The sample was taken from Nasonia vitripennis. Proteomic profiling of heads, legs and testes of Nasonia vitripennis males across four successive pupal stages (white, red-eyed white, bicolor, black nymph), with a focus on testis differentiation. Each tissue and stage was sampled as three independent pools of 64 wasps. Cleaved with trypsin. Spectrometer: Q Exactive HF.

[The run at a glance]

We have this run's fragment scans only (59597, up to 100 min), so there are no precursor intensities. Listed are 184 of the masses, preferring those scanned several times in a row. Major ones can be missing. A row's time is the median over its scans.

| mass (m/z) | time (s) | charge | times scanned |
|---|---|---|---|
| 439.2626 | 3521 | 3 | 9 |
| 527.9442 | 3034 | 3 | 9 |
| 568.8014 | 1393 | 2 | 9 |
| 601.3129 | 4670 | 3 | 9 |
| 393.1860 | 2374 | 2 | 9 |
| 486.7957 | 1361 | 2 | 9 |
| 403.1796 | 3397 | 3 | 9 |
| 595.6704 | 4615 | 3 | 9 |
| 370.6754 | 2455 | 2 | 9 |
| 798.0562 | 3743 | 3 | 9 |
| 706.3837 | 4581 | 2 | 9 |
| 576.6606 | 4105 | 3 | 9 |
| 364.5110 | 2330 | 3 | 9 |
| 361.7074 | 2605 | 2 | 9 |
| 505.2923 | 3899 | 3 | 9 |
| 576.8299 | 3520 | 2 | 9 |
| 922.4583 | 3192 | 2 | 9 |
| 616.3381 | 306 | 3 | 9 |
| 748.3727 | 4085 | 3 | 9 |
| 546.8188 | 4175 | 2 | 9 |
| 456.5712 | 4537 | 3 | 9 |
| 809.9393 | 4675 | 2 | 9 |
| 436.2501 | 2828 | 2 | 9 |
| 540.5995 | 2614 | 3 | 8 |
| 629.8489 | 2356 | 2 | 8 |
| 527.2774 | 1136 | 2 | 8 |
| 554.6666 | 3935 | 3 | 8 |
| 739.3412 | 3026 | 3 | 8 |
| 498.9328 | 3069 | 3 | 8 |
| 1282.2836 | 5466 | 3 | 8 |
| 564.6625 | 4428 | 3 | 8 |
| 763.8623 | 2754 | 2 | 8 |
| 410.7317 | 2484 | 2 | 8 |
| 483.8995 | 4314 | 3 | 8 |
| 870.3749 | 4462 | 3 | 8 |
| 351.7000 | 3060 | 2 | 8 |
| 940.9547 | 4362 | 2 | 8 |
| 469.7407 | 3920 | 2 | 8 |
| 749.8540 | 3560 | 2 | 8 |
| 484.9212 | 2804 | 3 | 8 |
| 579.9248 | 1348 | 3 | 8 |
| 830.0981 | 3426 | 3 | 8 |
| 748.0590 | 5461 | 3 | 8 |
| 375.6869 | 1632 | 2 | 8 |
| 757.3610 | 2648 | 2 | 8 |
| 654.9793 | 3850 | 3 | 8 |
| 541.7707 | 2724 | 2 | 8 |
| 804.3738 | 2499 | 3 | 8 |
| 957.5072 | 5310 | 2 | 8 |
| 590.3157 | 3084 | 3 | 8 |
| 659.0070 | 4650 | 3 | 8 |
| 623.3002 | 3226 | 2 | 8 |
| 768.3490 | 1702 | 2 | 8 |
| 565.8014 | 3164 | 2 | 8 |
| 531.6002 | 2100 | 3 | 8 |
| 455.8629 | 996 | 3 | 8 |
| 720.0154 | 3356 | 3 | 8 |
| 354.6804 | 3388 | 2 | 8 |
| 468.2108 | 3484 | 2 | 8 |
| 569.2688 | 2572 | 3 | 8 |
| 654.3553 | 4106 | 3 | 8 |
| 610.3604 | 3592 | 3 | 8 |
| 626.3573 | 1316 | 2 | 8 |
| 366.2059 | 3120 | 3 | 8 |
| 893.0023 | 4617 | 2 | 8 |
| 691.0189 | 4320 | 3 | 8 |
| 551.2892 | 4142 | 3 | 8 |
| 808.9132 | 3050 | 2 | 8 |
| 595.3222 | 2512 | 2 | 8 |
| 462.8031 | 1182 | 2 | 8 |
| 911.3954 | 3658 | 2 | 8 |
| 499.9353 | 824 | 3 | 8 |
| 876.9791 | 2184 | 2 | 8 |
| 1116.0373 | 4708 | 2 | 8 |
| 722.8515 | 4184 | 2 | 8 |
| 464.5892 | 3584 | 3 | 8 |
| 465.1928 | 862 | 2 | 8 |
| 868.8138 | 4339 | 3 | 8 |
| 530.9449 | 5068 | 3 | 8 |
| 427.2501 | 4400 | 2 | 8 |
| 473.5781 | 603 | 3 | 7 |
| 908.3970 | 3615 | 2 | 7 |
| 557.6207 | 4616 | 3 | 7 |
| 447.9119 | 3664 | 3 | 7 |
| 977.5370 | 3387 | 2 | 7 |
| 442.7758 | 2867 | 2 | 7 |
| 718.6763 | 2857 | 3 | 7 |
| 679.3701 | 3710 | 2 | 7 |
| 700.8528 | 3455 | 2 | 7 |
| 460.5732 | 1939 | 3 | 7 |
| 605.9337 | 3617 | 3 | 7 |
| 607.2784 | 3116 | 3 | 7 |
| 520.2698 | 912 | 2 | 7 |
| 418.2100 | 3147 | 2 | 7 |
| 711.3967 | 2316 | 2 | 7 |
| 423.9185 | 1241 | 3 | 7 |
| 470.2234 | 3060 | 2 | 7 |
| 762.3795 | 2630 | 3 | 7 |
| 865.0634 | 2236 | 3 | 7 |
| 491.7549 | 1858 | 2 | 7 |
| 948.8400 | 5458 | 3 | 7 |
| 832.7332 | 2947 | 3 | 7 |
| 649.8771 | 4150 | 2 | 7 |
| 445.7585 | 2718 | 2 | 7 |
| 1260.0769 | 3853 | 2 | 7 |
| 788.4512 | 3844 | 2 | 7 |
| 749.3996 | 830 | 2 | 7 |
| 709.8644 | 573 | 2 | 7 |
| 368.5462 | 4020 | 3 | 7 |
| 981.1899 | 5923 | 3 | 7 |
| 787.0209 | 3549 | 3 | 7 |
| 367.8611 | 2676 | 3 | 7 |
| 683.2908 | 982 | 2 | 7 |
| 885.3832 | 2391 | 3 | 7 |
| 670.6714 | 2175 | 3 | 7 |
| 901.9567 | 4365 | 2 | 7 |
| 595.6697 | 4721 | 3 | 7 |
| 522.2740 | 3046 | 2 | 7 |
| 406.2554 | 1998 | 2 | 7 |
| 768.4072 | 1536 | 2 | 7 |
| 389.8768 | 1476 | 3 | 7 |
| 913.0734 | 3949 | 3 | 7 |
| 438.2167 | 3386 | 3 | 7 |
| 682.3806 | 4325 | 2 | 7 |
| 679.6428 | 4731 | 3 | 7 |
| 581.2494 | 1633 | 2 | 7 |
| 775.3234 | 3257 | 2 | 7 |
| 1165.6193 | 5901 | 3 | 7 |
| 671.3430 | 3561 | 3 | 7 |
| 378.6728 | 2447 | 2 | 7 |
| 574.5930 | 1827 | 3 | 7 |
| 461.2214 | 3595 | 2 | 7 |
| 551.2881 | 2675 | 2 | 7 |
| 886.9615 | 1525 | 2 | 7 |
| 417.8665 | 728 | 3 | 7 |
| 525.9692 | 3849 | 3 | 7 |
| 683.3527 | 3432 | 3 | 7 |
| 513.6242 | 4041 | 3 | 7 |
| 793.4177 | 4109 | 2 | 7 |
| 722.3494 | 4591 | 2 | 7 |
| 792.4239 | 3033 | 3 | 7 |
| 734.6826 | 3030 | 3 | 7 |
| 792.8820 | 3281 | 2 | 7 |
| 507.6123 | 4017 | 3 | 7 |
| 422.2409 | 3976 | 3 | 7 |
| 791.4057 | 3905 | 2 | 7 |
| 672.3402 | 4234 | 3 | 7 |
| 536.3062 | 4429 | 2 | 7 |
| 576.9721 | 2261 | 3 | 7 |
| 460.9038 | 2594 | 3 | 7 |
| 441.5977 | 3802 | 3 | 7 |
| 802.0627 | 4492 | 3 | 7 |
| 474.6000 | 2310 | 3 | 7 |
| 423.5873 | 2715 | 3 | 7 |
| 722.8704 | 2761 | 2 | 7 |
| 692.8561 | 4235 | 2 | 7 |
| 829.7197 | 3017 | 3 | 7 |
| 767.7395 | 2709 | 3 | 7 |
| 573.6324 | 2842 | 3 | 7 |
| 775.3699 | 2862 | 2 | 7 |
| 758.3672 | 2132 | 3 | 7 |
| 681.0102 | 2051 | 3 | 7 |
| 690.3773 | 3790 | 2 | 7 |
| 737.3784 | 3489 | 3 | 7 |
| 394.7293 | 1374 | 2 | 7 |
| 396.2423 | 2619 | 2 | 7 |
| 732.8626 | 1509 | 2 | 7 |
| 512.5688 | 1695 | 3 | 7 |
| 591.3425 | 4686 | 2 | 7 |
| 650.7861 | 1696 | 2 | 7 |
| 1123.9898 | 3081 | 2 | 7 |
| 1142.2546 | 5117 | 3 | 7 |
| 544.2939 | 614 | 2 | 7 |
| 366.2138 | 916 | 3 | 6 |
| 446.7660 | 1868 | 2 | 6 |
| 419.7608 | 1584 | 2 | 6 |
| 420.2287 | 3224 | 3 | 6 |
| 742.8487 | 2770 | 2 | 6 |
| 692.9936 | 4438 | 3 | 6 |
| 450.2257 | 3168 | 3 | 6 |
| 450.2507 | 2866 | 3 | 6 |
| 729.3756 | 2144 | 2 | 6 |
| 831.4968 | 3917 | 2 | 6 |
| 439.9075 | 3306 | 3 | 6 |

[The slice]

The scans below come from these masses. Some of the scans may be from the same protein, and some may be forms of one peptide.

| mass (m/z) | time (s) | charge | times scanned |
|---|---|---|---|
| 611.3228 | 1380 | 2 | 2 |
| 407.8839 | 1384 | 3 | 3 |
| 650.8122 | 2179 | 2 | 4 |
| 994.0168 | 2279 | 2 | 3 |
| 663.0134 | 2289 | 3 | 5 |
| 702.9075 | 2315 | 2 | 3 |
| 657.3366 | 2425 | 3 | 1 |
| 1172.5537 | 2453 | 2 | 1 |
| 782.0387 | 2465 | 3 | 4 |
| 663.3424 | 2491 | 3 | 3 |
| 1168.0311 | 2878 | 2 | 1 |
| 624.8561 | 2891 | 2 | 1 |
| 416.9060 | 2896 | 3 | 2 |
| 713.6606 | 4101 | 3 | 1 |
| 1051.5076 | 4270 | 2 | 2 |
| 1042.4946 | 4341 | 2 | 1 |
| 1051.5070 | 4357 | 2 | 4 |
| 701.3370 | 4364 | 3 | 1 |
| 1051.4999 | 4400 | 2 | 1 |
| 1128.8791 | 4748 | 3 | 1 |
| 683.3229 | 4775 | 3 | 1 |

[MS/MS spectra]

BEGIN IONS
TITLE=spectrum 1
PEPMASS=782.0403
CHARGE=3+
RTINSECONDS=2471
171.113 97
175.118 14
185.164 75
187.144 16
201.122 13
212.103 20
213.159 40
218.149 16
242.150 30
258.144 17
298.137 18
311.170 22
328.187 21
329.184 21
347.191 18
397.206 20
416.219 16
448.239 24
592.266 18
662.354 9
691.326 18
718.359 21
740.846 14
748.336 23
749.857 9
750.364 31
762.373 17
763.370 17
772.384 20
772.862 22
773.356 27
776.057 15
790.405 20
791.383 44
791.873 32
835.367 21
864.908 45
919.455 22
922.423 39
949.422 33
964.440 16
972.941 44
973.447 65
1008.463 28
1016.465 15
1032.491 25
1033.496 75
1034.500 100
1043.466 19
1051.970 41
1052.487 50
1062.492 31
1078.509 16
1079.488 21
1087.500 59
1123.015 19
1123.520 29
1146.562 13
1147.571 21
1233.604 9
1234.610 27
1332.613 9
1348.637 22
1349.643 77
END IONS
First choice: VAASATDFGNGYKLNSGC(+57.02)GNAAAK (99%)
Labelled peaks: b2 = 171.113 | y2-NH3 = 201.122 | y2 = 218.149 | b3 = 242.150 | b4-H2O = 311.170 | b4 = 329.184 | y7 = 691.326 | y8 = 748.336 | b8 = 763.370 | y16++ = 791.383 | y9 = 835.367 | y17++ = 864.908 | y18++ = 922.423 | y10 = 949.422 | y19-NH3++ = 964.440 | y19++ = 972.941 | b11-H2O = 973.447 | y20++ = 1008.463 | y21-NH3++ = 1043.466 | y21++ = 1051.970 | y11 = 1062.492 | y22-H2O++ = 1078.509 | y22++ = 1087.500 | y23++ = 1123.015 | y23++ isotope = 1123.520

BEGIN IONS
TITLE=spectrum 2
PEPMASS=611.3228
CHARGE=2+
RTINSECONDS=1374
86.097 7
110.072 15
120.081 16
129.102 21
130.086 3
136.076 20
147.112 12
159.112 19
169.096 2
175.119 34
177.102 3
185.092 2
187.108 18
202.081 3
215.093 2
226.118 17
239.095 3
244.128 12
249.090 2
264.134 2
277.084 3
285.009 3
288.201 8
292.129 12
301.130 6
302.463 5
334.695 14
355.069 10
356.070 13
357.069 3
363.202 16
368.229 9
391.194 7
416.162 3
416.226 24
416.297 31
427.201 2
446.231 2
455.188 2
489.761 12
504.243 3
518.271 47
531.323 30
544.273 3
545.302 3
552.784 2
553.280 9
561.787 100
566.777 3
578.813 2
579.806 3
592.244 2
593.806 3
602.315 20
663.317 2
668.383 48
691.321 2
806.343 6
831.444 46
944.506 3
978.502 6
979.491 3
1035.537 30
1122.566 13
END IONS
First choice: VSGFYHDKLR (99%)
Labelled peaks: imm L/I = 86.097 | imm H = 110.072 | imm F = 120.081 | imm Y = 136.076 | a2 = 159.112 | b2-H2O = 169.096 | y1 = 175.119 | b2 = 187.108 | b3-H2O = 226.118 | b3 = 244.128 | y2 = 288.201 | SGF internal = 292.129 | YH internal = 301.130 | y5++ = 334.695 | a4 = 363.202 | b4 = 391.194 | y6++ = 416.226 | y3 = 416.297 | SGFY internal = 455.188 | y7++ = 489.761 | y8++ = 518.271 | y4 = 531.323 | y9-H2O++ = 552.784 | y9-NH3++ = 553.280 | y9++ = 561.787 | precursor-H2O++ = 602.315 | y5 = 668.383 | b6 = 691.321 | b7 = 806.343 | y6 = 831.444 | y7 = 978.502 | y8 = 1035.537 | y9 = 1122.566

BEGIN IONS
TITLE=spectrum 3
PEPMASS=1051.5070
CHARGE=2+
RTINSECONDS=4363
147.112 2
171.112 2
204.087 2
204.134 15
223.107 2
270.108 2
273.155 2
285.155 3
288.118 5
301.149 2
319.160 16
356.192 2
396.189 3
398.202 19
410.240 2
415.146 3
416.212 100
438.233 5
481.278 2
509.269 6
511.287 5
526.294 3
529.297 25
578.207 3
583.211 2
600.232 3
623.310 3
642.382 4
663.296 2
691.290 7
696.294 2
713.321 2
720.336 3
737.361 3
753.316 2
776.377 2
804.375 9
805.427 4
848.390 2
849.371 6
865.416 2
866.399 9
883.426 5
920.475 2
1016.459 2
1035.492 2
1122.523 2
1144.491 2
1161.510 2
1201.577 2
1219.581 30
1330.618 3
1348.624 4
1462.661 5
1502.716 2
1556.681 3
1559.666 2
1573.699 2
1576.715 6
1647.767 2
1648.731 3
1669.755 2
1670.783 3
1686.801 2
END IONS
First choice: GLLGNANNEPSDDYILPN(+0.98)GK (99%)
Labelled peaks: y1 = 147.112 | b2 = 171.112 | y2 = 204.134 | PN(+0.98)G internal = 270.108 | LGN internal = 285.155 | y3-H2O = 301.149 | y3 = 319.160 | LGNA internal = 356.192 | y4-H2O = 398.202 | PSDD internal = 415.146 | y4 = 416.212 | b5-NH3 = 438.233 | b6-NH3 = 509.269 | b6 = 526.294 | y5 = 529.297 | PSDDY internal = 578.207 | b7-NH3 = 623.310 | y6 = 642.382 | PSDDYI internal = 691.290 | b8-NH3 = 737.361 | b9-H2O = 865.416 | b9-NH3 = 866.399 | b9 = 883.426 | y8 = 920.475 | y9 = 1035.492 | y10 = 1122.523 | y11-H2O = 1201.577 | y11 = 1219.581 | y12-H2O = 1330.618 | y12 = 1348.624 | y13 = 1462.661 | b15-NH3 = 1556.681 | y14-NH3 = 1559.666 | b15 = 1573.699 | y14 = 1576.715 | y15 = 1647.767 | b16-NH3 = 1669.755 | b16 = 1686.801

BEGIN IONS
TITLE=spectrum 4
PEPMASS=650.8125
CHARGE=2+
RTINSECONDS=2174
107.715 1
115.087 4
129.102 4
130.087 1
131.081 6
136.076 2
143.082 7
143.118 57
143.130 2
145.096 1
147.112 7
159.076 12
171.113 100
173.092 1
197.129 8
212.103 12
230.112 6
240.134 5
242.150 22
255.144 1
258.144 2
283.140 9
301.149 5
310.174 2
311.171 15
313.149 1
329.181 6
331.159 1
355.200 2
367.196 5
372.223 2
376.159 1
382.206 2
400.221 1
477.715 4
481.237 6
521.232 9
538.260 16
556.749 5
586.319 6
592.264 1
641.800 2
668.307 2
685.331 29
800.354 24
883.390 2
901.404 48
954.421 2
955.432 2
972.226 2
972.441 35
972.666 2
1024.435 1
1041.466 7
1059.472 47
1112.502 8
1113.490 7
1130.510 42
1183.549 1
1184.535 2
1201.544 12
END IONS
Against scan 1, this peptide measures about 1043.49 Da lighter. The peaks in common include that scan's b2, b3 and b4.
First choice: VAASATDFGNGYK (99%)
Labelled peaks: AA-CO internal = 115.087 | y1-H2O = 129.102 | y1-NH3 = 130.087 | AS-CO internal = 131.081 | imm Y = 136.076 | AA internal = 143.082 | a2 = 143.118 | AT-CO internal = 145.096 | y1 = 147.112 | AS internal = 159.076 | b2 = 171.113 | AT internal = 173.092 | AAS-H2O internal = 212.103 | AAS internal = 230.112 | b3 = 242.150 | AASA internal = 301.149 | y2 = 310.174 | b4-H2O = 311.171 | b4 = 329.181 | ASAT internal = 331.159 | y3 = 367.196 | a5 = 372.223 | FGNG internal = 376.159 | b5-H2O = 382.206 | b5 = 400.221 | y9-H2O++ = 477.715 | y4 = 481.237 | y5-NH3 = 521.232 | y5 = 538.260 | y11-H2O++ = 556.749 | precursor-H2O++ = 641.800 | y6-NH3 = 668.307 | y6 = 685.331 | y7 = 800.354 | y8-H2O = 883.390 | y8 = 901.404 | y9-H2O = 954.421 | y9 = 972.441 | y10-H2O = 1041.466 | y10 = 1059.472 | y11-H2O = 1112.502 | y11-NH3 = 1113.490 | y11 = 1130.510 | y12 = 1201.544

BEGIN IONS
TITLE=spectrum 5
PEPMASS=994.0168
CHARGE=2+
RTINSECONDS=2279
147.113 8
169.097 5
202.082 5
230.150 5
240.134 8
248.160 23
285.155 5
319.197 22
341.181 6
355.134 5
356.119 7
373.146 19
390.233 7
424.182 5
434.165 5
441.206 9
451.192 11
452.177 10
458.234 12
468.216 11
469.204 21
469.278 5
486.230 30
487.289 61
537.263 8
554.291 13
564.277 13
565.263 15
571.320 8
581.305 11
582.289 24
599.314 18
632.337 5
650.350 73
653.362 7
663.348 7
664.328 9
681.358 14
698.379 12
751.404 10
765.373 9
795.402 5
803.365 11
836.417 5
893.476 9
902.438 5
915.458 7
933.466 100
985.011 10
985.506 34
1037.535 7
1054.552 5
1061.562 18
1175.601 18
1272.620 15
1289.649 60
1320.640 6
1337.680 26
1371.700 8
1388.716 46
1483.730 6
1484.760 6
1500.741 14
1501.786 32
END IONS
First choice: SNGNLLVNNKPADYPAATK (99%)
Labelled peaks: y1 = 147.113 | PA internal = 169.097 | b2 = 202.082 | y2-H2O = 230.150 | PAA internal = 240.134 | y2 = 248.160 | GNL internal = 285.155 | y3 = 319.197 | PAAT internal = 341.181 | b4-H2O = 355.134 | b4-NH3 = 356.119 | b4 = 373.146 | y4 = 390.233 | y9-H2O++ = 458.234 | b5-H2O = 468.216 | b5-NH3 = 469.204 | y5-H2O = 469.278 | b5 = 486.230 | y5 = 487.289 | a6 = 571.320 | b6-H2O = 581.305 | b6-NH3 = 582.289 | b6 = 599.314 | y6-H2O = 632.337 | y6 = 650.350 | b7-NH3 = 681.358 | b7 = 698.379 | y14++ = 751.404 | y7 = 765.373 | b8-NH3 = 795.402 | y8 = 836.417 | y17++ = 893.476 | y9-H2O = 915.458 | y9 = 933.466 | precursor-H2O++ = 985.011 | precursor-NH3++ = 985.506 | b10-NH3 = 1037.535 | y10 = 1061.562 | y11 = 1175.601 | y12-NH3 = 1272.620 | y12 = 1289.649 | b13 = 1337.680 | y13-NH3 = 1371.700 | y13 = 1388.716 | y14-NH3 = 1484.760 | b14 = 1500.741 | y14 = 1501.786

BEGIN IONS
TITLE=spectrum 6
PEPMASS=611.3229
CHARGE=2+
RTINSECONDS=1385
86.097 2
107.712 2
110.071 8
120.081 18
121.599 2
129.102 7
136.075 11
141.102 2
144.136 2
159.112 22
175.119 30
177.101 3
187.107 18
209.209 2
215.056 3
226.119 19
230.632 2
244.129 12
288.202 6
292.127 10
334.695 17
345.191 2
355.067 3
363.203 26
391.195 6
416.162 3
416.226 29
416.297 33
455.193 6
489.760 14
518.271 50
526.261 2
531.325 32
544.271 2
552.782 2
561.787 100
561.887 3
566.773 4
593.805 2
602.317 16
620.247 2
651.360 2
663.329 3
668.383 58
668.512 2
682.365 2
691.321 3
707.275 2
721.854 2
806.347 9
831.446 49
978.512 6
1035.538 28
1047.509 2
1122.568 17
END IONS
The same precursor as scan 2 and at about the same time. Shared peaks include scan 2's y6, y6++, y7, y7++, y8, y8++, y9 and y9++.
First choice: VSGFYHDKLR (99%)
Labelled peaks: imm L/I = 86.097 | imm H = 110.071 | imm F = 120.081 | imm Y = 136.075 | a2 = 159.112 | y1 = 175.119 | b2 = 187.107 | b3-H2O = 226.119 | b3 = 244.129 | y2 = 288.202 | SGF internal = 292.127 | y5++ = 334.695 | a4 = 363.203 | b4 = 391.195 | y6++ = 416.226 | y3 = 416.297 | SGFY internal = 455.193 | y7++ = 489.760 | y8++ = 518.271 | y4 = 531.325 | y9-H2O++ = 552.782 | y9++ = 561.787 | precursor-H2O++ = 602.317 | y5-NH3 = 651.360 | y5 = 668.383 | b6 = 691.321 | b7 = 806.347 | y6 = 831.446 | y7 = 978.512 | y8 = 1035.538 | y9 = 1122.568

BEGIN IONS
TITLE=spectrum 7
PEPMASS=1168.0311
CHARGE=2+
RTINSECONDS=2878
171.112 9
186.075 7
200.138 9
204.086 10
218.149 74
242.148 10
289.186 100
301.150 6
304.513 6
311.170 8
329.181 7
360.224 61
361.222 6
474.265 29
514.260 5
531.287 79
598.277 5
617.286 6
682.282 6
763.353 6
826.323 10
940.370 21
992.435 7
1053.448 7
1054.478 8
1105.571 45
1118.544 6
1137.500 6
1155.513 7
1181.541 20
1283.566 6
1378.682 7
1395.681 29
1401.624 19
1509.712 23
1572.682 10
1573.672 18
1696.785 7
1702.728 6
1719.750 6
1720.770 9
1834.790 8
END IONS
Compared with scan 1, this peptide measures about 9.05 Da lighter. Shared peaks include scan 1's b2, b3, b4, b8 and y2. Moved by the same mass: scan 1's y7 to 682.282, y9 to 826.323, y10 to 940.370, y11 to 1053.448.
First choice: VAASATDFGNGYKLNSGC(+47.98)GNAAAK (90%)
Labelled peaks: b2 = 171.112 | y2-H2O = 200.138 | y2 = 218.149 | b3 = 242.148 | y3 = 289.186 | AASA internal = 301.150 | b4-H2O = 311.170 | b4 = 329.181 | y4 = 360.224 | y5 = 474.265 | y6-NH3 = 514.260 | y6 = 531.287 | b7-H2O = 598.277 | y7 = 682.282 | b8 = 763.353 | y9 = 826.323 | y10 = 940.370 | y11 = 1053.448 | b12-NH3 = 1137.500 | y12 = 1181.541 | b14-NH3 = 1378.682 | b14 = 1395.681 | y14 = 1401.624 | b15 = 1509.712 | y16 = 1572.682 | y16 isotope = 1573.672 | y17-NH3 = 1702.728 | y17 = 1719.750 | y18 = 1834.790

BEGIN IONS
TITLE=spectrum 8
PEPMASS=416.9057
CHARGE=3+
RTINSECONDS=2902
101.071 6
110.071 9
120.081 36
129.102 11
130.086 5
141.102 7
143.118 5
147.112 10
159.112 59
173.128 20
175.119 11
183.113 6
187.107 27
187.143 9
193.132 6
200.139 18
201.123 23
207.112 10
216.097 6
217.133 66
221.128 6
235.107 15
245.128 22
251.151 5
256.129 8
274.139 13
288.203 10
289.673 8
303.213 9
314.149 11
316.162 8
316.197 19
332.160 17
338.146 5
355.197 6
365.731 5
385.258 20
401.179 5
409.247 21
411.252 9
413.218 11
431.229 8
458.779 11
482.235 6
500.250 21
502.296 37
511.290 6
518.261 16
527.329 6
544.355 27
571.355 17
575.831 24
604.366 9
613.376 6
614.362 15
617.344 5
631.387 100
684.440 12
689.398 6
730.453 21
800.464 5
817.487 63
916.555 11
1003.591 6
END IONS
First choice: NIEAHLSVPLR (99%)
Labelled peaks: imm H = 110.071 | y1 = 175.119 | y3++ = 193.132 | a2 = 200.139 | y2 = 288.203 | y3 = 385.258 | y7++ = 411.252 | y9++ = 511.290 | y5 = 571.355 | y6 = 684.440

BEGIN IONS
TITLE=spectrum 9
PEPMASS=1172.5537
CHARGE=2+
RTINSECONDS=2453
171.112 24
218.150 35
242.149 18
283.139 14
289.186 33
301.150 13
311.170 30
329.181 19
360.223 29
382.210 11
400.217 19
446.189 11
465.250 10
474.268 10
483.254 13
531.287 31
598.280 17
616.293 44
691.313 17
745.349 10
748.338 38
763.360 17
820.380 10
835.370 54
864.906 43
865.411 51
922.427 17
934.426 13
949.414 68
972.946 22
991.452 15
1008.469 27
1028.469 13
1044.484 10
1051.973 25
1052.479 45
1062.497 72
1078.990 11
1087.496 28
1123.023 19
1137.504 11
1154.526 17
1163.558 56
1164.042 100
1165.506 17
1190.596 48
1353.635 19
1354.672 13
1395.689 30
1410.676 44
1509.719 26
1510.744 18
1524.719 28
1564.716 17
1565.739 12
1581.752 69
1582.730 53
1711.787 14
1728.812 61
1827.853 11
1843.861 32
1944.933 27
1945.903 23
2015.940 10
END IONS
The same neutral mass as scan 1, at another charge and at about the same time. The peaks in common include scan 1's y11, y17++, y18++, y19++, y20++, y21++, y22++ and y23++.
First choice: VAASATDFGNGYKLNSGC(+57.02)GNAAAK (99%)
Labelled peaks: b2 = 171.112 | y2 = 218.150 | b3 = 242.149 | y3 = 289.186 | AASA internal = 301.150 | b4-H2O = 311.170 | b4 = 329.181 | y4 = 360.223 | b5-H2O = 382.210 | b5 = 400.217 | y5 = 474.268 | b6-H2O = 483.254 | y6 = 531.287 | b7-H2O = 598.280 | b7 = 616.293 | y7 = 691.313 | b8-H2O = 745.349 | y8 = 748.338 | b8 = 763.360 | b9 = 820.380 | y9 = 835.370 | y17++ = 864.906 | y17++ isotope = 865.411 | y18++ = 922.427 | b10 = 934.426 | y10 = 949.414 | y19++ = 972.946 | b11 = 991.452 | y20++ = 1008.469 | b21++ = 1028.469 | y11-H2O = 1044.484 | y21++ = 1051.973 | y21++ isotope = 1052.479 | y11 = 1062.497 | y22-NH3++ = 1078.990 | y22++ = 1087.496 | y23++ = 1123.023 | precursor-H2O++ = 1163.558 | precursor-NH3++ = 1164.042 | y12 = 1190.596 | b14 = 1395.689 | y14 = 1410.676 | b15 = 1509.719 | y15 = 1524.719 | y16-NH3 = 1564.716 | y16 = 1581.752 | y17-NH3 = 1711.787 | y17 = 1728.812 | y20 = 2015.940

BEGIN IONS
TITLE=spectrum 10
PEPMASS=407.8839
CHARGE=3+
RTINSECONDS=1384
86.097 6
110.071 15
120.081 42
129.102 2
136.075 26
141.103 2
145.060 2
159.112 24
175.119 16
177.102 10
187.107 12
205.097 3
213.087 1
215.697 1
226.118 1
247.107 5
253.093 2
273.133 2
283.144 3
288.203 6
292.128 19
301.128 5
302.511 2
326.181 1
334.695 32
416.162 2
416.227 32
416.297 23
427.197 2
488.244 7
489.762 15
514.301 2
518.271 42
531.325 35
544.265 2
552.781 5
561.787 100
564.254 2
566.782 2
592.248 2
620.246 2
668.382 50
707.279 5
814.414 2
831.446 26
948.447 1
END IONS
The same neutral mass as scan 2, at another charge and at about the same time. Recurring here: scan 2's y4, y5, y5++, y6, y6++, y7++, y8++ and y9++.
First choice: VSGFYHDKLR (99%)
Labelled peaks: imm L/I = 86.097 | imm H = 110.071 | imm F = 120.081 | imm Y = 136.075 | SG internal = 145.060 | a2 = 159.112 | y1 = 175.119 | GF-CO internal = 177.102 | b2 = 187.107 | GF internal = 205.097 | b3-H2O = 226.118 | HD internal = 253.093 | YH-CO internal = 273.133 | y2 = 288.203 | SGF internal = 292.128 | YH internal = 301.128 | y5-NH3++ = 326.181 | y5++ = 334.695 | y6++ = 416.227 | y3 = 416.297 | y7++ = 489.762 | y4-NH3 = 514.301 | y8++ = 518.271 | y4 = 531.325 | y9-H2O++ = 552.781 | y9++ = 561.787 | y5 = 668.382 | y6-NH3 = 814.414 | y6 = 831.446

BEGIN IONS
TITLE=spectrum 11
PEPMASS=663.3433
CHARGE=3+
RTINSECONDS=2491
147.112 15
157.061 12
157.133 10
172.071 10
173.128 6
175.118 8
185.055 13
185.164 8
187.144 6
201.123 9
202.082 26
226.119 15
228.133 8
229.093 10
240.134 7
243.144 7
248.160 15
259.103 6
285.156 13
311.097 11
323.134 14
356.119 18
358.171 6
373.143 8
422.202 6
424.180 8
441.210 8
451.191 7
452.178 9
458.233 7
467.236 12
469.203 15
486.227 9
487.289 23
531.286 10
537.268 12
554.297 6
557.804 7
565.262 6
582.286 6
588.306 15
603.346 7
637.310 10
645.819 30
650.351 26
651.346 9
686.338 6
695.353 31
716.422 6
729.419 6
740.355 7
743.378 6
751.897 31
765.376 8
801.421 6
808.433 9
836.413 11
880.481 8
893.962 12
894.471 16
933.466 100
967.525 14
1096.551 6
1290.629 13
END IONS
Against scan 5, the neutral mass is about 0.99 Da heavier. The peaks in common include scan 5's b5, y1, y2, y5, y6, y7, y8 and y9. Shifted by that mass, divided by the ion's charge: that scan's y12 to 1290.629, y14++ to 751.897, y17++ to 893.962.
First choice: SNGNLLVN(+0.98)NKPADYPAATK (85%); else SNGNLLVNN(+0.98)KPADYPAATK (10%)
Labelled peaks, assuming the first: y1 = 147.112 | NG internal = 172.071 | b2-NH3 = 185.055 | b2 = 202.082 | NL internal = 228.133 | PAA internal = 240.134 | NK internal = 243.144 | y2 = 248.160 | b3 = 259.103 | GNL internal = 285.156 | b4-NH3 = 356.119 | N(+0.98)NK internal = 358.171 | b4 = 373.143 | y9-H2O++ = 458.233 | y9++ = 467.236 | b5-NH3 = 469.203 | b5 = 486.227 | y5 = 487.289 | y10++ = 531.286 | b6-NH3 = 582.286 | y11++ = 588.306 | y12-NH3++ = 637.310 | y12++ = 645.819 | y6 = 650.351 | y13++ = 695.353 | y14-NH3++ = 743.378 | y14++ = 751.897 | y7 = 765.376 | y15++ = 808.433 | y8 = 836.413 | y17++ = 893.962 | y17++ isotope = 894.471 | y9 = 933.466 | y12 = 1290.629

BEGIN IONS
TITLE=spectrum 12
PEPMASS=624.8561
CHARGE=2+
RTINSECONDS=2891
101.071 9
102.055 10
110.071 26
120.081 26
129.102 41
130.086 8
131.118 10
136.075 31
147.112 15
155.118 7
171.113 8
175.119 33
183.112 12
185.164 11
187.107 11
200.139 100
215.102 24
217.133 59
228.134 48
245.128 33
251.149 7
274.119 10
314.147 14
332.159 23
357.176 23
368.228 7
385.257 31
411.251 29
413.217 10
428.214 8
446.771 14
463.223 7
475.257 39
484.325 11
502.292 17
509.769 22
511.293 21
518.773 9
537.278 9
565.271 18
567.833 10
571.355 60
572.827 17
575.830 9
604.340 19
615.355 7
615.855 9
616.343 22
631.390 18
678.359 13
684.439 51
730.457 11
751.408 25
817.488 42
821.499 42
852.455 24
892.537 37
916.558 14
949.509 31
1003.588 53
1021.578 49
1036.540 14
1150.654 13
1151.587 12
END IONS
The same neutral mass as scan 8, at another charge and at about the same time. Recurring here: that scan's y1, y3, y5, y6, y7++ and y9++.
First choice: NIEAHLSVPLR (99%)
Labelled peaks: imm E = 102.055 | imm H = 110.071 | y1 = 175.119 | SV internal = 187.107 | a2 = 200.139 | b2 = 228.134 | HL internal = 251.149 | b3 = 357.176 | y3-NH3 = 368.228 | y3 = 385.257 | y7++ = 411.251 | b4 = 428.214 | y8++ = 446.771 | y4 = 484.325 | y9-H2O++ = 502.292 | y9++ = 511.293 | a5 = 537.278 | b5 = 565.271 | y10++ = 567.833 | y5 = 571.355 | precursor-H2O++ = 615.855 | precursor-NH3++ = 616.343 | b6 = 678.359 | y6 = 684.439 | y7 = 821.499 | y8 = 892.537 | y9 = 1021.578
Probable second peptide in the scan: VDSPTFNTTLR (2+, m/z 625.82): b2 = 215.102 | y5 = 604.340 | y6 = 751.408 | y7 = 852.455 | y8 = 949.509 | y9 = 1036.540

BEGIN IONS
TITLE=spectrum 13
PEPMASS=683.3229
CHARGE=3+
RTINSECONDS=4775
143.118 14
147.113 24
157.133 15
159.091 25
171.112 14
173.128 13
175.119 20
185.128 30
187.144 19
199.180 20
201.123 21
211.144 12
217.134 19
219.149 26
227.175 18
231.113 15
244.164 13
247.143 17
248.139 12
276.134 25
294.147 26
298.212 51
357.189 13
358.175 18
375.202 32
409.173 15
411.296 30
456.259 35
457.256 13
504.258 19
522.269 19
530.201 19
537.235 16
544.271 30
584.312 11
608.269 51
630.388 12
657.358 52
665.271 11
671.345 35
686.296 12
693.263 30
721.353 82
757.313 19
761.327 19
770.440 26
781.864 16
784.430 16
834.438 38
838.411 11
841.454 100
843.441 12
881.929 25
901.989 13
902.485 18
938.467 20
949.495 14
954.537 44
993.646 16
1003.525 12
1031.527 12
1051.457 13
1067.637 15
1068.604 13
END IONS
First choice: QFVFPGTC(+57.02)NYILAQDM(+15.99)K (99%)
Labelled peaks: y1 = 147.113 | a2 = 248.139 | b2 = 276.134 | y2 = 294.147 | b3-H2O = 357.189 | b3-NH3 = 358.175 | b3 = 375.202 | y3 = 409.173 | b4-H2O = 504.258 | b4 = 522.269 | PGTC(+57.02)N internal = 530.201 | y4 = 537.235 | y5-CH4SO = 544.271 | y5 = 608.269 | y6-CH4SO = 657.358 | PGTC(+57.02)NY internal = 693.263 | y6 = 721.353 | y7-CH4SO = 770.440 | y7 = 834.438 | b9 = 1051.457
Probable second peptide in the scan: LAILLGLSQPPSR (2+, m/z 682.92): y1 = 175.119 | b2 = 185.128 | b3 = 298.212 | b4 = 411.296 | y5 = 584.312 | y6 = 671.345 | y7 = 784.430 | y8 = 841.454 | y9 = 954.537

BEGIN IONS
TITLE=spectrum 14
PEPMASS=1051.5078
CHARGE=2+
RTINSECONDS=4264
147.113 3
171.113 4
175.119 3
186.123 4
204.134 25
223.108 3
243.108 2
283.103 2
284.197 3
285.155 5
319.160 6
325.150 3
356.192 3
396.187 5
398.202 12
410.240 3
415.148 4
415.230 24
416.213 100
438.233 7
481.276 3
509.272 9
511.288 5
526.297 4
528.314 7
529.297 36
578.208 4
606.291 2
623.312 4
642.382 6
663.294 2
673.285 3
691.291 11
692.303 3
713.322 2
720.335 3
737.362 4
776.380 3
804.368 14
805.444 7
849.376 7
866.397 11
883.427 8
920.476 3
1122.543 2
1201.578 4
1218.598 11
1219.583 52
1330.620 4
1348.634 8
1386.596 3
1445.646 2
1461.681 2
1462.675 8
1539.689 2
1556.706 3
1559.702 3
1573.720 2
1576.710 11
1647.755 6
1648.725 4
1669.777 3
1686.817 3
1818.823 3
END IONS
Same precursor as scan 3, but 2 min earlier. Recurring here: scan 3's y6, y8, y10, y11, y12, y13, y14 and y15.
First choice: GLLGNANNEPSDDYILPN(+0.98)GK (99%)
Labelled peaks: y1 = 147.113 | b2 = 171.113 | y2-H2O = 186.123 | y2 = 204.134 | GNA internal = 243.108 | b3 = 284.197 | LGN internal = 285.155 | y3 = 319.160 | LGNA internal = 356.192 | y4-H2O = 398.202 | PSDD internal = 415.148 | y4 = 416.213 | b5-NH3 = 438.233 | b6-NH3 = 509.272 | b6 = 526.297 | y5 = 529.297 | PSDDY internal = 578.208 | b7-NH3 = 623.312 | y6 = 642.382 | PSDDYI internal = 691.291 | b8-NH3 = 737.362 | y7 = 805.444 | b9-NH3 = 866.397 | b9 = 883.427 | y8 = 920.476 | y10 = 1122.543 | y11-H2O = 1201.578 | y11 = 1219.583 | y12-H2O = 1330.620 | y12 = 1348.634 | y13-NH3 = 1445.646 | y13 = 1462.675 | b15-NH3 = 1556.706 | y14-NH3 = 1559.702 | b15 = 1573.720 | y14 = 1576.710 | y15 = 1647.755 | b16-NH3 = 1669.777 | b16 = 1686.817 | y17 = 1818.823

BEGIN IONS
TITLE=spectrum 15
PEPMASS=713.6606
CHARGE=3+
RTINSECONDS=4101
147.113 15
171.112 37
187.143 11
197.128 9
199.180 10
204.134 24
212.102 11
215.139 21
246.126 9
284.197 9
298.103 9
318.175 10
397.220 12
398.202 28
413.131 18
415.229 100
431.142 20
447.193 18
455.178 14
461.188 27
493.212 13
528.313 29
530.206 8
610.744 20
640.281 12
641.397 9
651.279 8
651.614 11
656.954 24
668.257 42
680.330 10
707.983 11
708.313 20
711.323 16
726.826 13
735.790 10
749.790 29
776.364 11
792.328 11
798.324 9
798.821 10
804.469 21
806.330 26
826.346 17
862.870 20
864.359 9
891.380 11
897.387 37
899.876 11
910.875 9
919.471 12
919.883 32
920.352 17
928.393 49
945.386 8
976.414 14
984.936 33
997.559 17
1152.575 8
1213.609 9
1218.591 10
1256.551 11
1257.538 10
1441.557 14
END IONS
First choice: no reliable match

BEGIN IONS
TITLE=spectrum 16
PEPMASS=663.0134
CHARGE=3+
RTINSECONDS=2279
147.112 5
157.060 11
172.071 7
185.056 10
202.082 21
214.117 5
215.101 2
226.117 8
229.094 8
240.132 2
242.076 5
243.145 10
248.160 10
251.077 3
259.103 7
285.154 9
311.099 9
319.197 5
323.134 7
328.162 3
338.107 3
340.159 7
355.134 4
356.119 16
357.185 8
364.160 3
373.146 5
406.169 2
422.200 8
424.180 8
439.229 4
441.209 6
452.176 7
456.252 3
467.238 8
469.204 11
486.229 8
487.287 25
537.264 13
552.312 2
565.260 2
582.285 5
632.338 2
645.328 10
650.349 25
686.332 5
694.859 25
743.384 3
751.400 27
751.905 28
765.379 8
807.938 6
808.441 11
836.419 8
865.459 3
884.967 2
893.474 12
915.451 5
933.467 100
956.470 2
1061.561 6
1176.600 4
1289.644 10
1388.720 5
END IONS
The same neutral mass as scan 5, at another charge and at about the same time. The peaks in common include that scan's y7, y8, y9, y10, y12, y13, y14++ and y17++.
First choice: SNGNLLVNNKPADYPAATK (99%)
Labelled peaks: y1 = 147.112 | NG internal = 172.071 | b2-NH3 = 185.056 | b2 = 202.082 | VN internal = 214.117 | NN internal = 229.094 | PAA internal = 240.132 | b3-NH3 = 242.076 | NK internal = 243.145 | y2 = 248.160 | b3 = 259.103 | GNL internal = 285.154 | y3 = 319.197 | VNN internal = 328.162 | b4-H2O = 355.134 | b4-NH3 = 356.119 | NNK internal = 357.185 | b4 = 373.146 | y9++ = 467.238 | b5-NH3 = 469.204 | b5 = 486.229 | y5 = 487.287 | b6-NH3 = 582.285 | y6-H2O = 632.338 | y12++ = 645.328 | y6 = 650.349 | y13++ = 694.859 | y14++ = 751.400 | y14++ isotope = 751.905 | y7 = 765.379 | y15++ = 807.938 | y15++ isotope = 808.441 | y8 = 836.419 | y17-NH3++ = 884.967 | y17++ = 893.474 | y9-H2O = 915.451 | y9 = 933.467 | y10 = 1061.561 | y12 = 1289.644 | y13 = 1388.720

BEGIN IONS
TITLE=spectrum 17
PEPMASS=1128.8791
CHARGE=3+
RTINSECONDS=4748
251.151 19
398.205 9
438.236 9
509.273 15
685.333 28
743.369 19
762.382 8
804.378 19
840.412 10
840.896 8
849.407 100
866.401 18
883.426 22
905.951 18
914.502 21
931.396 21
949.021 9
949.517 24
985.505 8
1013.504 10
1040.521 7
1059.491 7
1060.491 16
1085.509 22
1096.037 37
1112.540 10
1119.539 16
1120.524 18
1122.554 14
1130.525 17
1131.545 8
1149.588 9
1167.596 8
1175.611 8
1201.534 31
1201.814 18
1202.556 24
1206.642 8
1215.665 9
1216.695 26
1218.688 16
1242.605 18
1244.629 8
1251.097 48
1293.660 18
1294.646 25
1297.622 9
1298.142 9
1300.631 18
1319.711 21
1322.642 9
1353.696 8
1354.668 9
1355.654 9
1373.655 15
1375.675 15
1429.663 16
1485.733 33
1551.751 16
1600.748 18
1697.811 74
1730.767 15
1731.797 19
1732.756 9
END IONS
First choice: GLLGNANNEPSDDYILPN(+0.98)GKVAASATDFGNGYK picked at isotope +1 (90%)
Labelled peaks: PN(+0.98)GK internal = 398.205 | b5-NH3 = 438.236 | b6-NH3 = 509.273 | y6 = 685.333 | y15++ = 743.369 | y17-H2O++ = 840.412 | y17-NH3++ = 840.896 | y17++ = 849.407 | b9-NH3 = 866.401 | b9 = 883.426 | y18++ = 905.951 | y10 = 1059.491 | y10 isotope = 1060.491 | precursor-H2O+++ = 1122.554 | y11 = 1130.525 | y12 = 1201.534 | y23++ = 1202.556 | y24-NH3++ = 1242.605 | y24++ = 1251.097 | y13 = 1300.631 | y27++ = 1429.663 | y15 = 1485.733 | y16 = 1600.748 | y17 = 1697.811

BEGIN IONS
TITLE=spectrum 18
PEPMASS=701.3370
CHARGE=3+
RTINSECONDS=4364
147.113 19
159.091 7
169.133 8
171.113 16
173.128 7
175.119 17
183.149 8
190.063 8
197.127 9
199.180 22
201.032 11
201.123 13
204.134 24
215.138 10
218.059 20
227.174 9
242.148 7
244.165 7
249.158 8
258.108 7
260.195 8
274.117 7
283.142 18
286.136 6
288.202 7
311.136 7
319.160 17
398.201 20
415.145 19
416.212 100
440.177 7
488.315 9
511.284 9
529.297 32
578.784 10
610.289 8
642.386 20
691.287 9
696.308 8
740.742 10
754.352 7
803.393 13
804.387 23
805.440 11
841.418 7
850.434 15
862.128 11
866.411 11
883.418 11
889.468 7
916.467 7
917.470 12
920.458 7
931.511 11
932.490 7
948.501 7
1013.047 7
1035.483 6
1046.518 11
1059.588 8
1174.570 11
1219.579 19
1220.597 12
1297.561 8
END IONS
The same neutral mass as scan 3, in a different charge state and at about the same time. The peaks in common include that scan's y2, y3, y4, y5, y6, y8, y9 and y11.
First choice: GLLGNANNEPSDDYILPN(+0.98)GK (99%)
Labelled peaks: y1 = 147.113 | b2 = 171.113 | y2 = 204.134 | y3 = 319.160 | y4-H2O = 398.201 | PSDD internal = 415.145 | y4 = 416.212 | y5 = 529.297 | y11++ = 610.289 | y6 = 642.386 | PSDDYI internal = 691.287 | y7 = 805.440 | b9-NH3 = 866.411 | b9 = 883.418 | y8 = 920.458 | y9 = 1035.483 | y11 = 1219.579 | b13 = 1297.561

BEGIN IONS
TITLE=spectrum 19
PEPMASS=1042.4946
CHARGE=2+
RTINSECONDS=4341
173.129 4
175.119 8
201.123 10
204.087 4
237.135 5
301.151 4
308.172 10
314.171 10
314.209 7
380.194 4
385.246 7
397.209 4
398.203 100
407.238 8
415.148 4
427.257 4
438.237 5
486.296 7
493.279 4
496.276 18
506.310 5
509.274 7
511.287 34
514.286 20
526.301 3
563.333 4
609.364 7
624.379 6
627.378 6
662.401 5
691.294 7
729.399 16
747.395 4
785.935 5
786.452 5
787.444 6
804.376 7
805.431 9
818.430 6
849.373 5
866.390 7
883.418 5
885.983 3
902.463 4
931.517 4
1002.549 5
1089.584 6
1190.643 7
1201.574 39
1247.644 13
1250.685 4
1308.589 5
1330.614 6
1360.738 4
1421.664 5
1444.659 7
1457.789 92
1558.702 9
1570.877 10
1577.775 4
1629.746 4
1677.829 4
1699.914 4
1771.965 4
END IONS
Relative to scan 18, this peptide measures about 18.01 Da lighter. Recurring here: scan 18's b9. Shifted by that mass: that scan's y3 to 301.151, y4 to 398.203, y5 to 511.287, y6 to 624.379, y8 to 902.463.
First choice: GLLGNANNEPSDDYILPN(-17.03)GK (70%); else anything else (30%)
Labelled peaks: y3 = 301.151 | y4-H2O = 380.194 | y4 = 398.203 | PSDD internal = 415.148 | b5-NH3 = 438.237 | b6-NH3 = 509.274 | y5 = 511.287 | b6 = 526.301 | y6 = 624.379 | PSDDYI internal = 691.294 | b9 = 883.418 | y8 = 902.463 | y11 = 1201.574 | y12 = 1330.614 | y13 = 1444.659 | y14 = 1558.702 | y15 = 1629.746

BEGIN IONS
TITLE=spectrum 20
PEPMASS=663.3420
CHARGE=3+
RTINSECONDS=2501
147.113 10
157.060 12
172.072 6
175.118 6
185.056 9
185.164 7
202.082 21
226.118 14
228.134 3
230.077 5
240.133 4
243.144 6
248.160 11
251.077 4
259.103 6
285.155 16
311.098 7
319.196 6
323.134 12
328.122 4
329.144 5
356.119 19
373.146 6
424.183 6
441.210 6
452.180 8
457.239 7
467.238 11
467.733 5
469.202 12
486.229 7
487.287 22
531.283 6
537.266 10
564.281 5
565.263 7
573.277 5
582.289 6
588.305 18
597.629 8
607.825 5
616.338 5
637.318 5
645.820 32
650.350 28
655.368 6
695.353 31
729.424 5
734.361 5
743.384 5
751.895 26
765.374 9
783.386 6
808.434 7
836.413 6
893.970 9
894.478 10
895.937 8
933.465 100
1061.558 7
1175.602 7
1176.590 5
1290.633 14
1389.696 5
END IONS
Same precursor as scan 11 and at about the same time. The peaks in common include scan 11's y10++, y11++, y12, y12++, y13++, y14++, y15++ and y17++.
First choice: SNGNLLVN(+0.98)NKPADYPAATK (90%); else SNGNLLVNN(+0.98)KPADYPAATK (5%)
Labelled peaks, assuming the first: y1 = 147.113 | NG internal = 172.072 | b2-NH3 = 185.056 | b2 = 202.082 | NL internal = 228.134 | N(+0.98)N internal = 230.077 | PAA internal = 240.133 | NK internal = 243.144 | y2 = 248.160 | b3 = 259.103 | GNL internal = 285.155 | y3 = 319.196 | VN(+0.98)N internal = 329.144 | b4-NH3 = 356.119 | b4 = 373.146 | VN(+0.98)NK internal = 457.239 | y9++ = 467.238 | b5-NH3 = 469.202 | b5 = 486.229 | y5 = 487.287 | y10++ = 531.283 | b6-NH3 = 582.289 | y11++ = 588.305 | y12++ = 645.820 | y6 = 650.350 | y13++ = 695.353 | y14-NH3++ = 743.384 | y14++ = 751.895 | y7 = 765.374 | y15++ = 808.434 | y8 = 836.413 | y17++ = 893.970 | y17++ isotope = 894.478 | y9 = 933.465 | y10 = 1061.558 | y11 = 1175.602 | y12 = 1290.633 | y13 = 1389.696

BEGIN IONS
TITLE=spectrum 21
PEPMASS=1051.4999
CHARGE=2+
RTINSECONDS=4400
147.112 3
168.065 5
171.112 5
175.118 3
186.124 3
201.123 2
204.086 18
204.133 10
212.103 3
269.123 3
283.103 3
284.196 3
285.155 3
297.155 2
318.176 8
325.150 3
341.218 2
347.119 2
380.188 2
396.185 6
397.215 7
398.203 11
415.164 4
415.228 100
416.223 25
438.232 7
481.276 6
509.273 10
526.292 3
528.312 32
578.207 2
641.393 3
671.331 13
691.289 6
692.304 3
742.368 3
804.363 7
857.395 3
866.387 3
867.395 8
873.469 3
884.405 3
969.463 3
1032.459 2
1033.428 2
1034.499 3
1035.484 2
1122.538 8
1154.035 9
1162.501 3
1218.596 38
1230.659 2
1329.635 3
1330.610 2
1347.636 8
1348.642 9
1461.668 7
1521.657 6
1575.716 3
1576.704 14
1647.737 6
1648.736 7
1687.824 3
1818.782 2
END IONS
Same neutral mass as scan 18, at another charge. A modification may sit on another residue here, which would move the fragments between the two sites. The peaks in common include scan 18's b2, y1 and y2.
First choice: GLLGNAN(+0.98)NEPSDDYILPNGK (95%)
Labelled peaks: y1 = 147.112 | b2 = 171.112 | y2-H2O = 186.124 | y2 = 204.133 | PN internal = 212.103 | PNG internal = 269.123 | b3 = 284.196 | LGN internal = 285.155 | y3 = 318.176 | b4 = 341.218 | y4-H2O = 397.215 | y4-NH3 = 398.203 | y4 = 415.228 | b5-NH3 = 438.232 | b6-NH3 = 509.273 | b6 = 526.292 | y5 = 528.312 | PSDDY internal = 578.207 | y6 = 641.393 | PSDDYI internal = 691.289 | b9-H2O = 866.387 | b9 = 884.405 | y9 = 1034.499 | y11 = 1218.596 | y12-H2O = 1329.635 | y12-NH3 = 1330.610 | y12 = 1347.636 | y12 isotope = 1348.642 | y13 = 1461.668 | y14 = 1576.704 | y15 = 1647.737 | y15 isotope = 1648.736 | y17 = 1818.782

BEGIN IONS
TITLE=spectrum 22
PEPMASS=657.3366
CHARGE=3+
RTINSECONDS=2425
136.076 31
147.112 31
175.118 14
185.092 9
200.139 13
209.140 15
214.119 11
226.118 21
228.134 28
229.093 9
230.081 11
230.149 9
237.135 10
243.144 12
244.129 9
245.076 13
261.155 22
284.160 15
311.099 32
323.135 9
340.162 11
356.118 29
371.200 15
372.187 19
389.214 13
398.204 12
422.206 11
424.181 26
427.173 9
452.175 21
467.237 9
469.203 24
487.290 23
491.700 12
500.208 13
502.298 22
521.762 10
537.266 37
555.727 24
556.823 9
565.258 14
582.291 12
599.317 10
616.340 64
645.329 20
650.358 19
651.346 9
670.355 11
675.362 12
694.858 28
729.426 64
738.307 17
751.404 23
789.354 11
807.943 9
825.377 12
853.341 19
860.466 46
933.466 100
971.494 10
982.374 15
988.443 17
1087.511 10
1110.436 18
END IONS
First choice: SN(-17.03)GNLLVNNKPADYPAATK (20%); else SNGN(-17.03)LLVNNKPADYPAATK (20%); else anything else (60%)
Labelled peaks, assuming the first: imm Y = 136.076 | y1 = 147.112 | AAT-H2O internal = 226.118 | y2-H2O = 230.149 | AAT internal = 244.129 | b4 = 356.118 | b5-NH3 = 452.175 | y9++ = 467.237 | b5 = 469.203 | y5 = 487.290 | b6-NH3 = 565.258 | b6 = 582.291 | y12++ = 645.329 | y6 = 650.358 | y13++ = 694.858 | y14++ = 751.404 | y15++ = 807.943 | y9 = 933.466

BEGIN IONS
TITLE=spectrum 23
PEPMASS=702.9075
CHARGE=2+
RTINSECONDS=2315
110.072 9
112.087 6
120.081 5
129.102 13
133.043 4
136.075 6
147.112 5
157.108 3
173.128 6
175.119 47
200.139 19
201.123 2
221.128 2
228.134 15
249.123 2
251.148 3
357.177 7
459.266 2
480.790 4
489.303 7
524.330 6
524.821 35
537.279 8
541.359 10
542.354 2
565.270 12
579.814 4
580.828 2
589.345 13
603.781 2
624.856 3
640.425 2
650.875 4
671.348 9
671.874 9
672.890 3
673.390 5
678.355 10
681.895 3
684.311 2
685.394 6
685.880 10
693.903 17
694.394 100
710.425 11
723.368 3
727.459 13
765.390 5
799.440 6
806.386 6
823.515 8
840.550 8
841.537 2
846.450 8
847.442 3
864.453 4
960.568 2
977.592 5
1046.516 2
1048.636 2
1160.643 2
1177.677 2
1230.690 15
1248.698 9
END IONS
Against scan 12, this peptide measures about 156.10 Da heavier. Shared peaks include that scan's b2, b3, b5, b6 and y1. Shifted by that mass: that scan's y3 to 541.359 (y4 here), y4 to 640.425 (y5 here), y5 to 727.459 (y6 here), y6 to 840.550 (y7 here), y7 to 977.592 (y8 here).
First choice: NIEAHLSVPLRR (99%)
Labelled peaks: imm H = 110.072 | imm R-NH3 = 112.087 | y1-H2O = 157.108 | LS-CO internal = 173.128 | y1 = 175.119 | a2 = 200.139 | LS internal = 201.123 | b2 = 228.134 | HL internal = 251.148 | b3 = 357.177 | y8-NH3++ = 480.790 | y8++ = 489.303 | y4-NH3 = 524.330 | y9++ = 524.821 | a5 = 537.279 | y4 = 541.359 | b5 = 565.270 | y10-NH3++ = 580.828 | y10++ = 589.345 | y5 = 640.425 | b6 = 678.355 | precursor-H2O++ = 693.903 | precursor-NH3++ = 694.394 | y6-NH3 = 710.425 | y6 = 727.459 | b7 = 765.390 | y7-NH3 = 823.515 | y7 = 840.550 | b8-H2O = 846.450 | b8-NH3 = 847.442 | b8 = 864.453 | y8-NH3 = 960.568 | y8 = 977.592 | y9 = 1048.636 | y10-NH3 = 1160.643 | y10 = 1177.677 | b11 = 1230.690

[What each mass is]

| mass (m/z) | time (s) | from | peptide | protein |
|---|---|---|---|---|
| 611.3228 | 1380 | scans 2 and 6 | VSGFYHDKLR | Apolipophorins (A0A7M7G5E8) |
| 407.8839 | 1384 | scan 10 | VSGFYHDKLR | Apolipophorins (A0A7M7G5E8) |
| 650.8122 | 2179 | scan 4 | VAASATDFGNGYK | Apolipophorins (A0A7M7G5E8) |
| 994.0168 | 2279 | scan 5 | SNGNLLVNNKPADYPAATK | Apolipophorins (A0A7M7G5E8) |
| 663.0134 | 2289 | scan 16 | SNGNLLVNNKPADYPAATK | Apolipophorins (A0A7M7G5E8) |
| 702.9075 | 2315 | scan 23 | NIEAHLSVPLRR | Apolipophorins (A0A7M7G5E8) |
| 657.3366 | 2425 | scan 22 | SN(-17.03)GNLLVNNKPADYPAATK (only a guess) | Apolipophorins (A0A7M7G5E8), if the peptide is right |
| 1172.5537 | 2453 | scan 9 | VAASATDFGNGYKLNSGC(+57.02)GNAAAK | Apolipophorins (A0A7M7G5E8) |
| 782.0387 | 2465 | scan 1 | VAASATDFGNGYKLNSGC(+57.02)GNAAAK | Apolipophorins (A0A7M7G5E8) |
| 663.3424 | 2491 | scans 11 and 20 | SNGNLLVN(+0.98)NKPADYPAATK (site uncertain) | Apolipophorins (A0A7M7G5E8) |
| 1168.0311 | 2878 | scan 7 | VAASATDFGNGYKLNSGC(+47.98)GNAAAK | Apolipophorins (A0A7M7G5E8) |
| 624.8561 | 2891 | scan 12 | NIEAHLSVPLR | Apolipophorins (A0A7M7G5E8) |
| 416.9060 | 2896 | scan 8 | NIEAHLSVPLR | Apolipophorins (A0A7M7G5E8) |
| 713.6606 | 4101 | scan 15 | unknown | - |
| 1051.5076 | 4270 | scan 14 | GLLGNANNEPSDDYILPN(+0.98)GK | Apolipophorins (A0A7M7G5E8) |
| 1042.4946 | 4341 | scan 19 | GLLGNANNEPSDDYILPN(-17.03)GK (uncertain) | Apolipophorins (A0A7M7G5E8), if the peptide is right |
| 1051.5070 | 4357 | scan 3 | GLLGNANNEPSDDYILPN(+0.98)GK | Apolipophorins (A0A7M7G5E8) |
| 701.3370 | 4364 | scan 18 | GLLGNANNEPSDDYILPN(+0.98)GK | Apolipophorins (A0A7M7G5E8) |
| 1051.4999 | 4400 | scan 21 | GLLGNAN(+0.98)NEPSDDYILPNGK | Apolipophorins (A0A7M7G5E8) |
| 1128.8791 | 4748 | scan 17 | GLLGNANNEPSDDYILPN(+0.98)GKVAASATDFGNGYK picked at isotope +1 | Apolipophorins (A0A7M7G5E8) |
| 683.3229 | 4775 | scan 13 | QFVFPGTC(+57.02)NYILAQDM(+15.99)K | Apolipophorins (A0A7M7G5E8) |

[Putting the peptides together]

- Scans 1, 2, 3, 4, 5, 6, 7, 8, 9, 10, 11, 12, 13, 14, 16, 17, 18, 20, 21 and 23: 9 peptides of Apolipophorins (100120378, A0A7M7G5E8). These scans cover residues 2828-2844, 2875-2905 and 2928-2981 of its 3385 residues. Scans 19 and 22 may belong here too.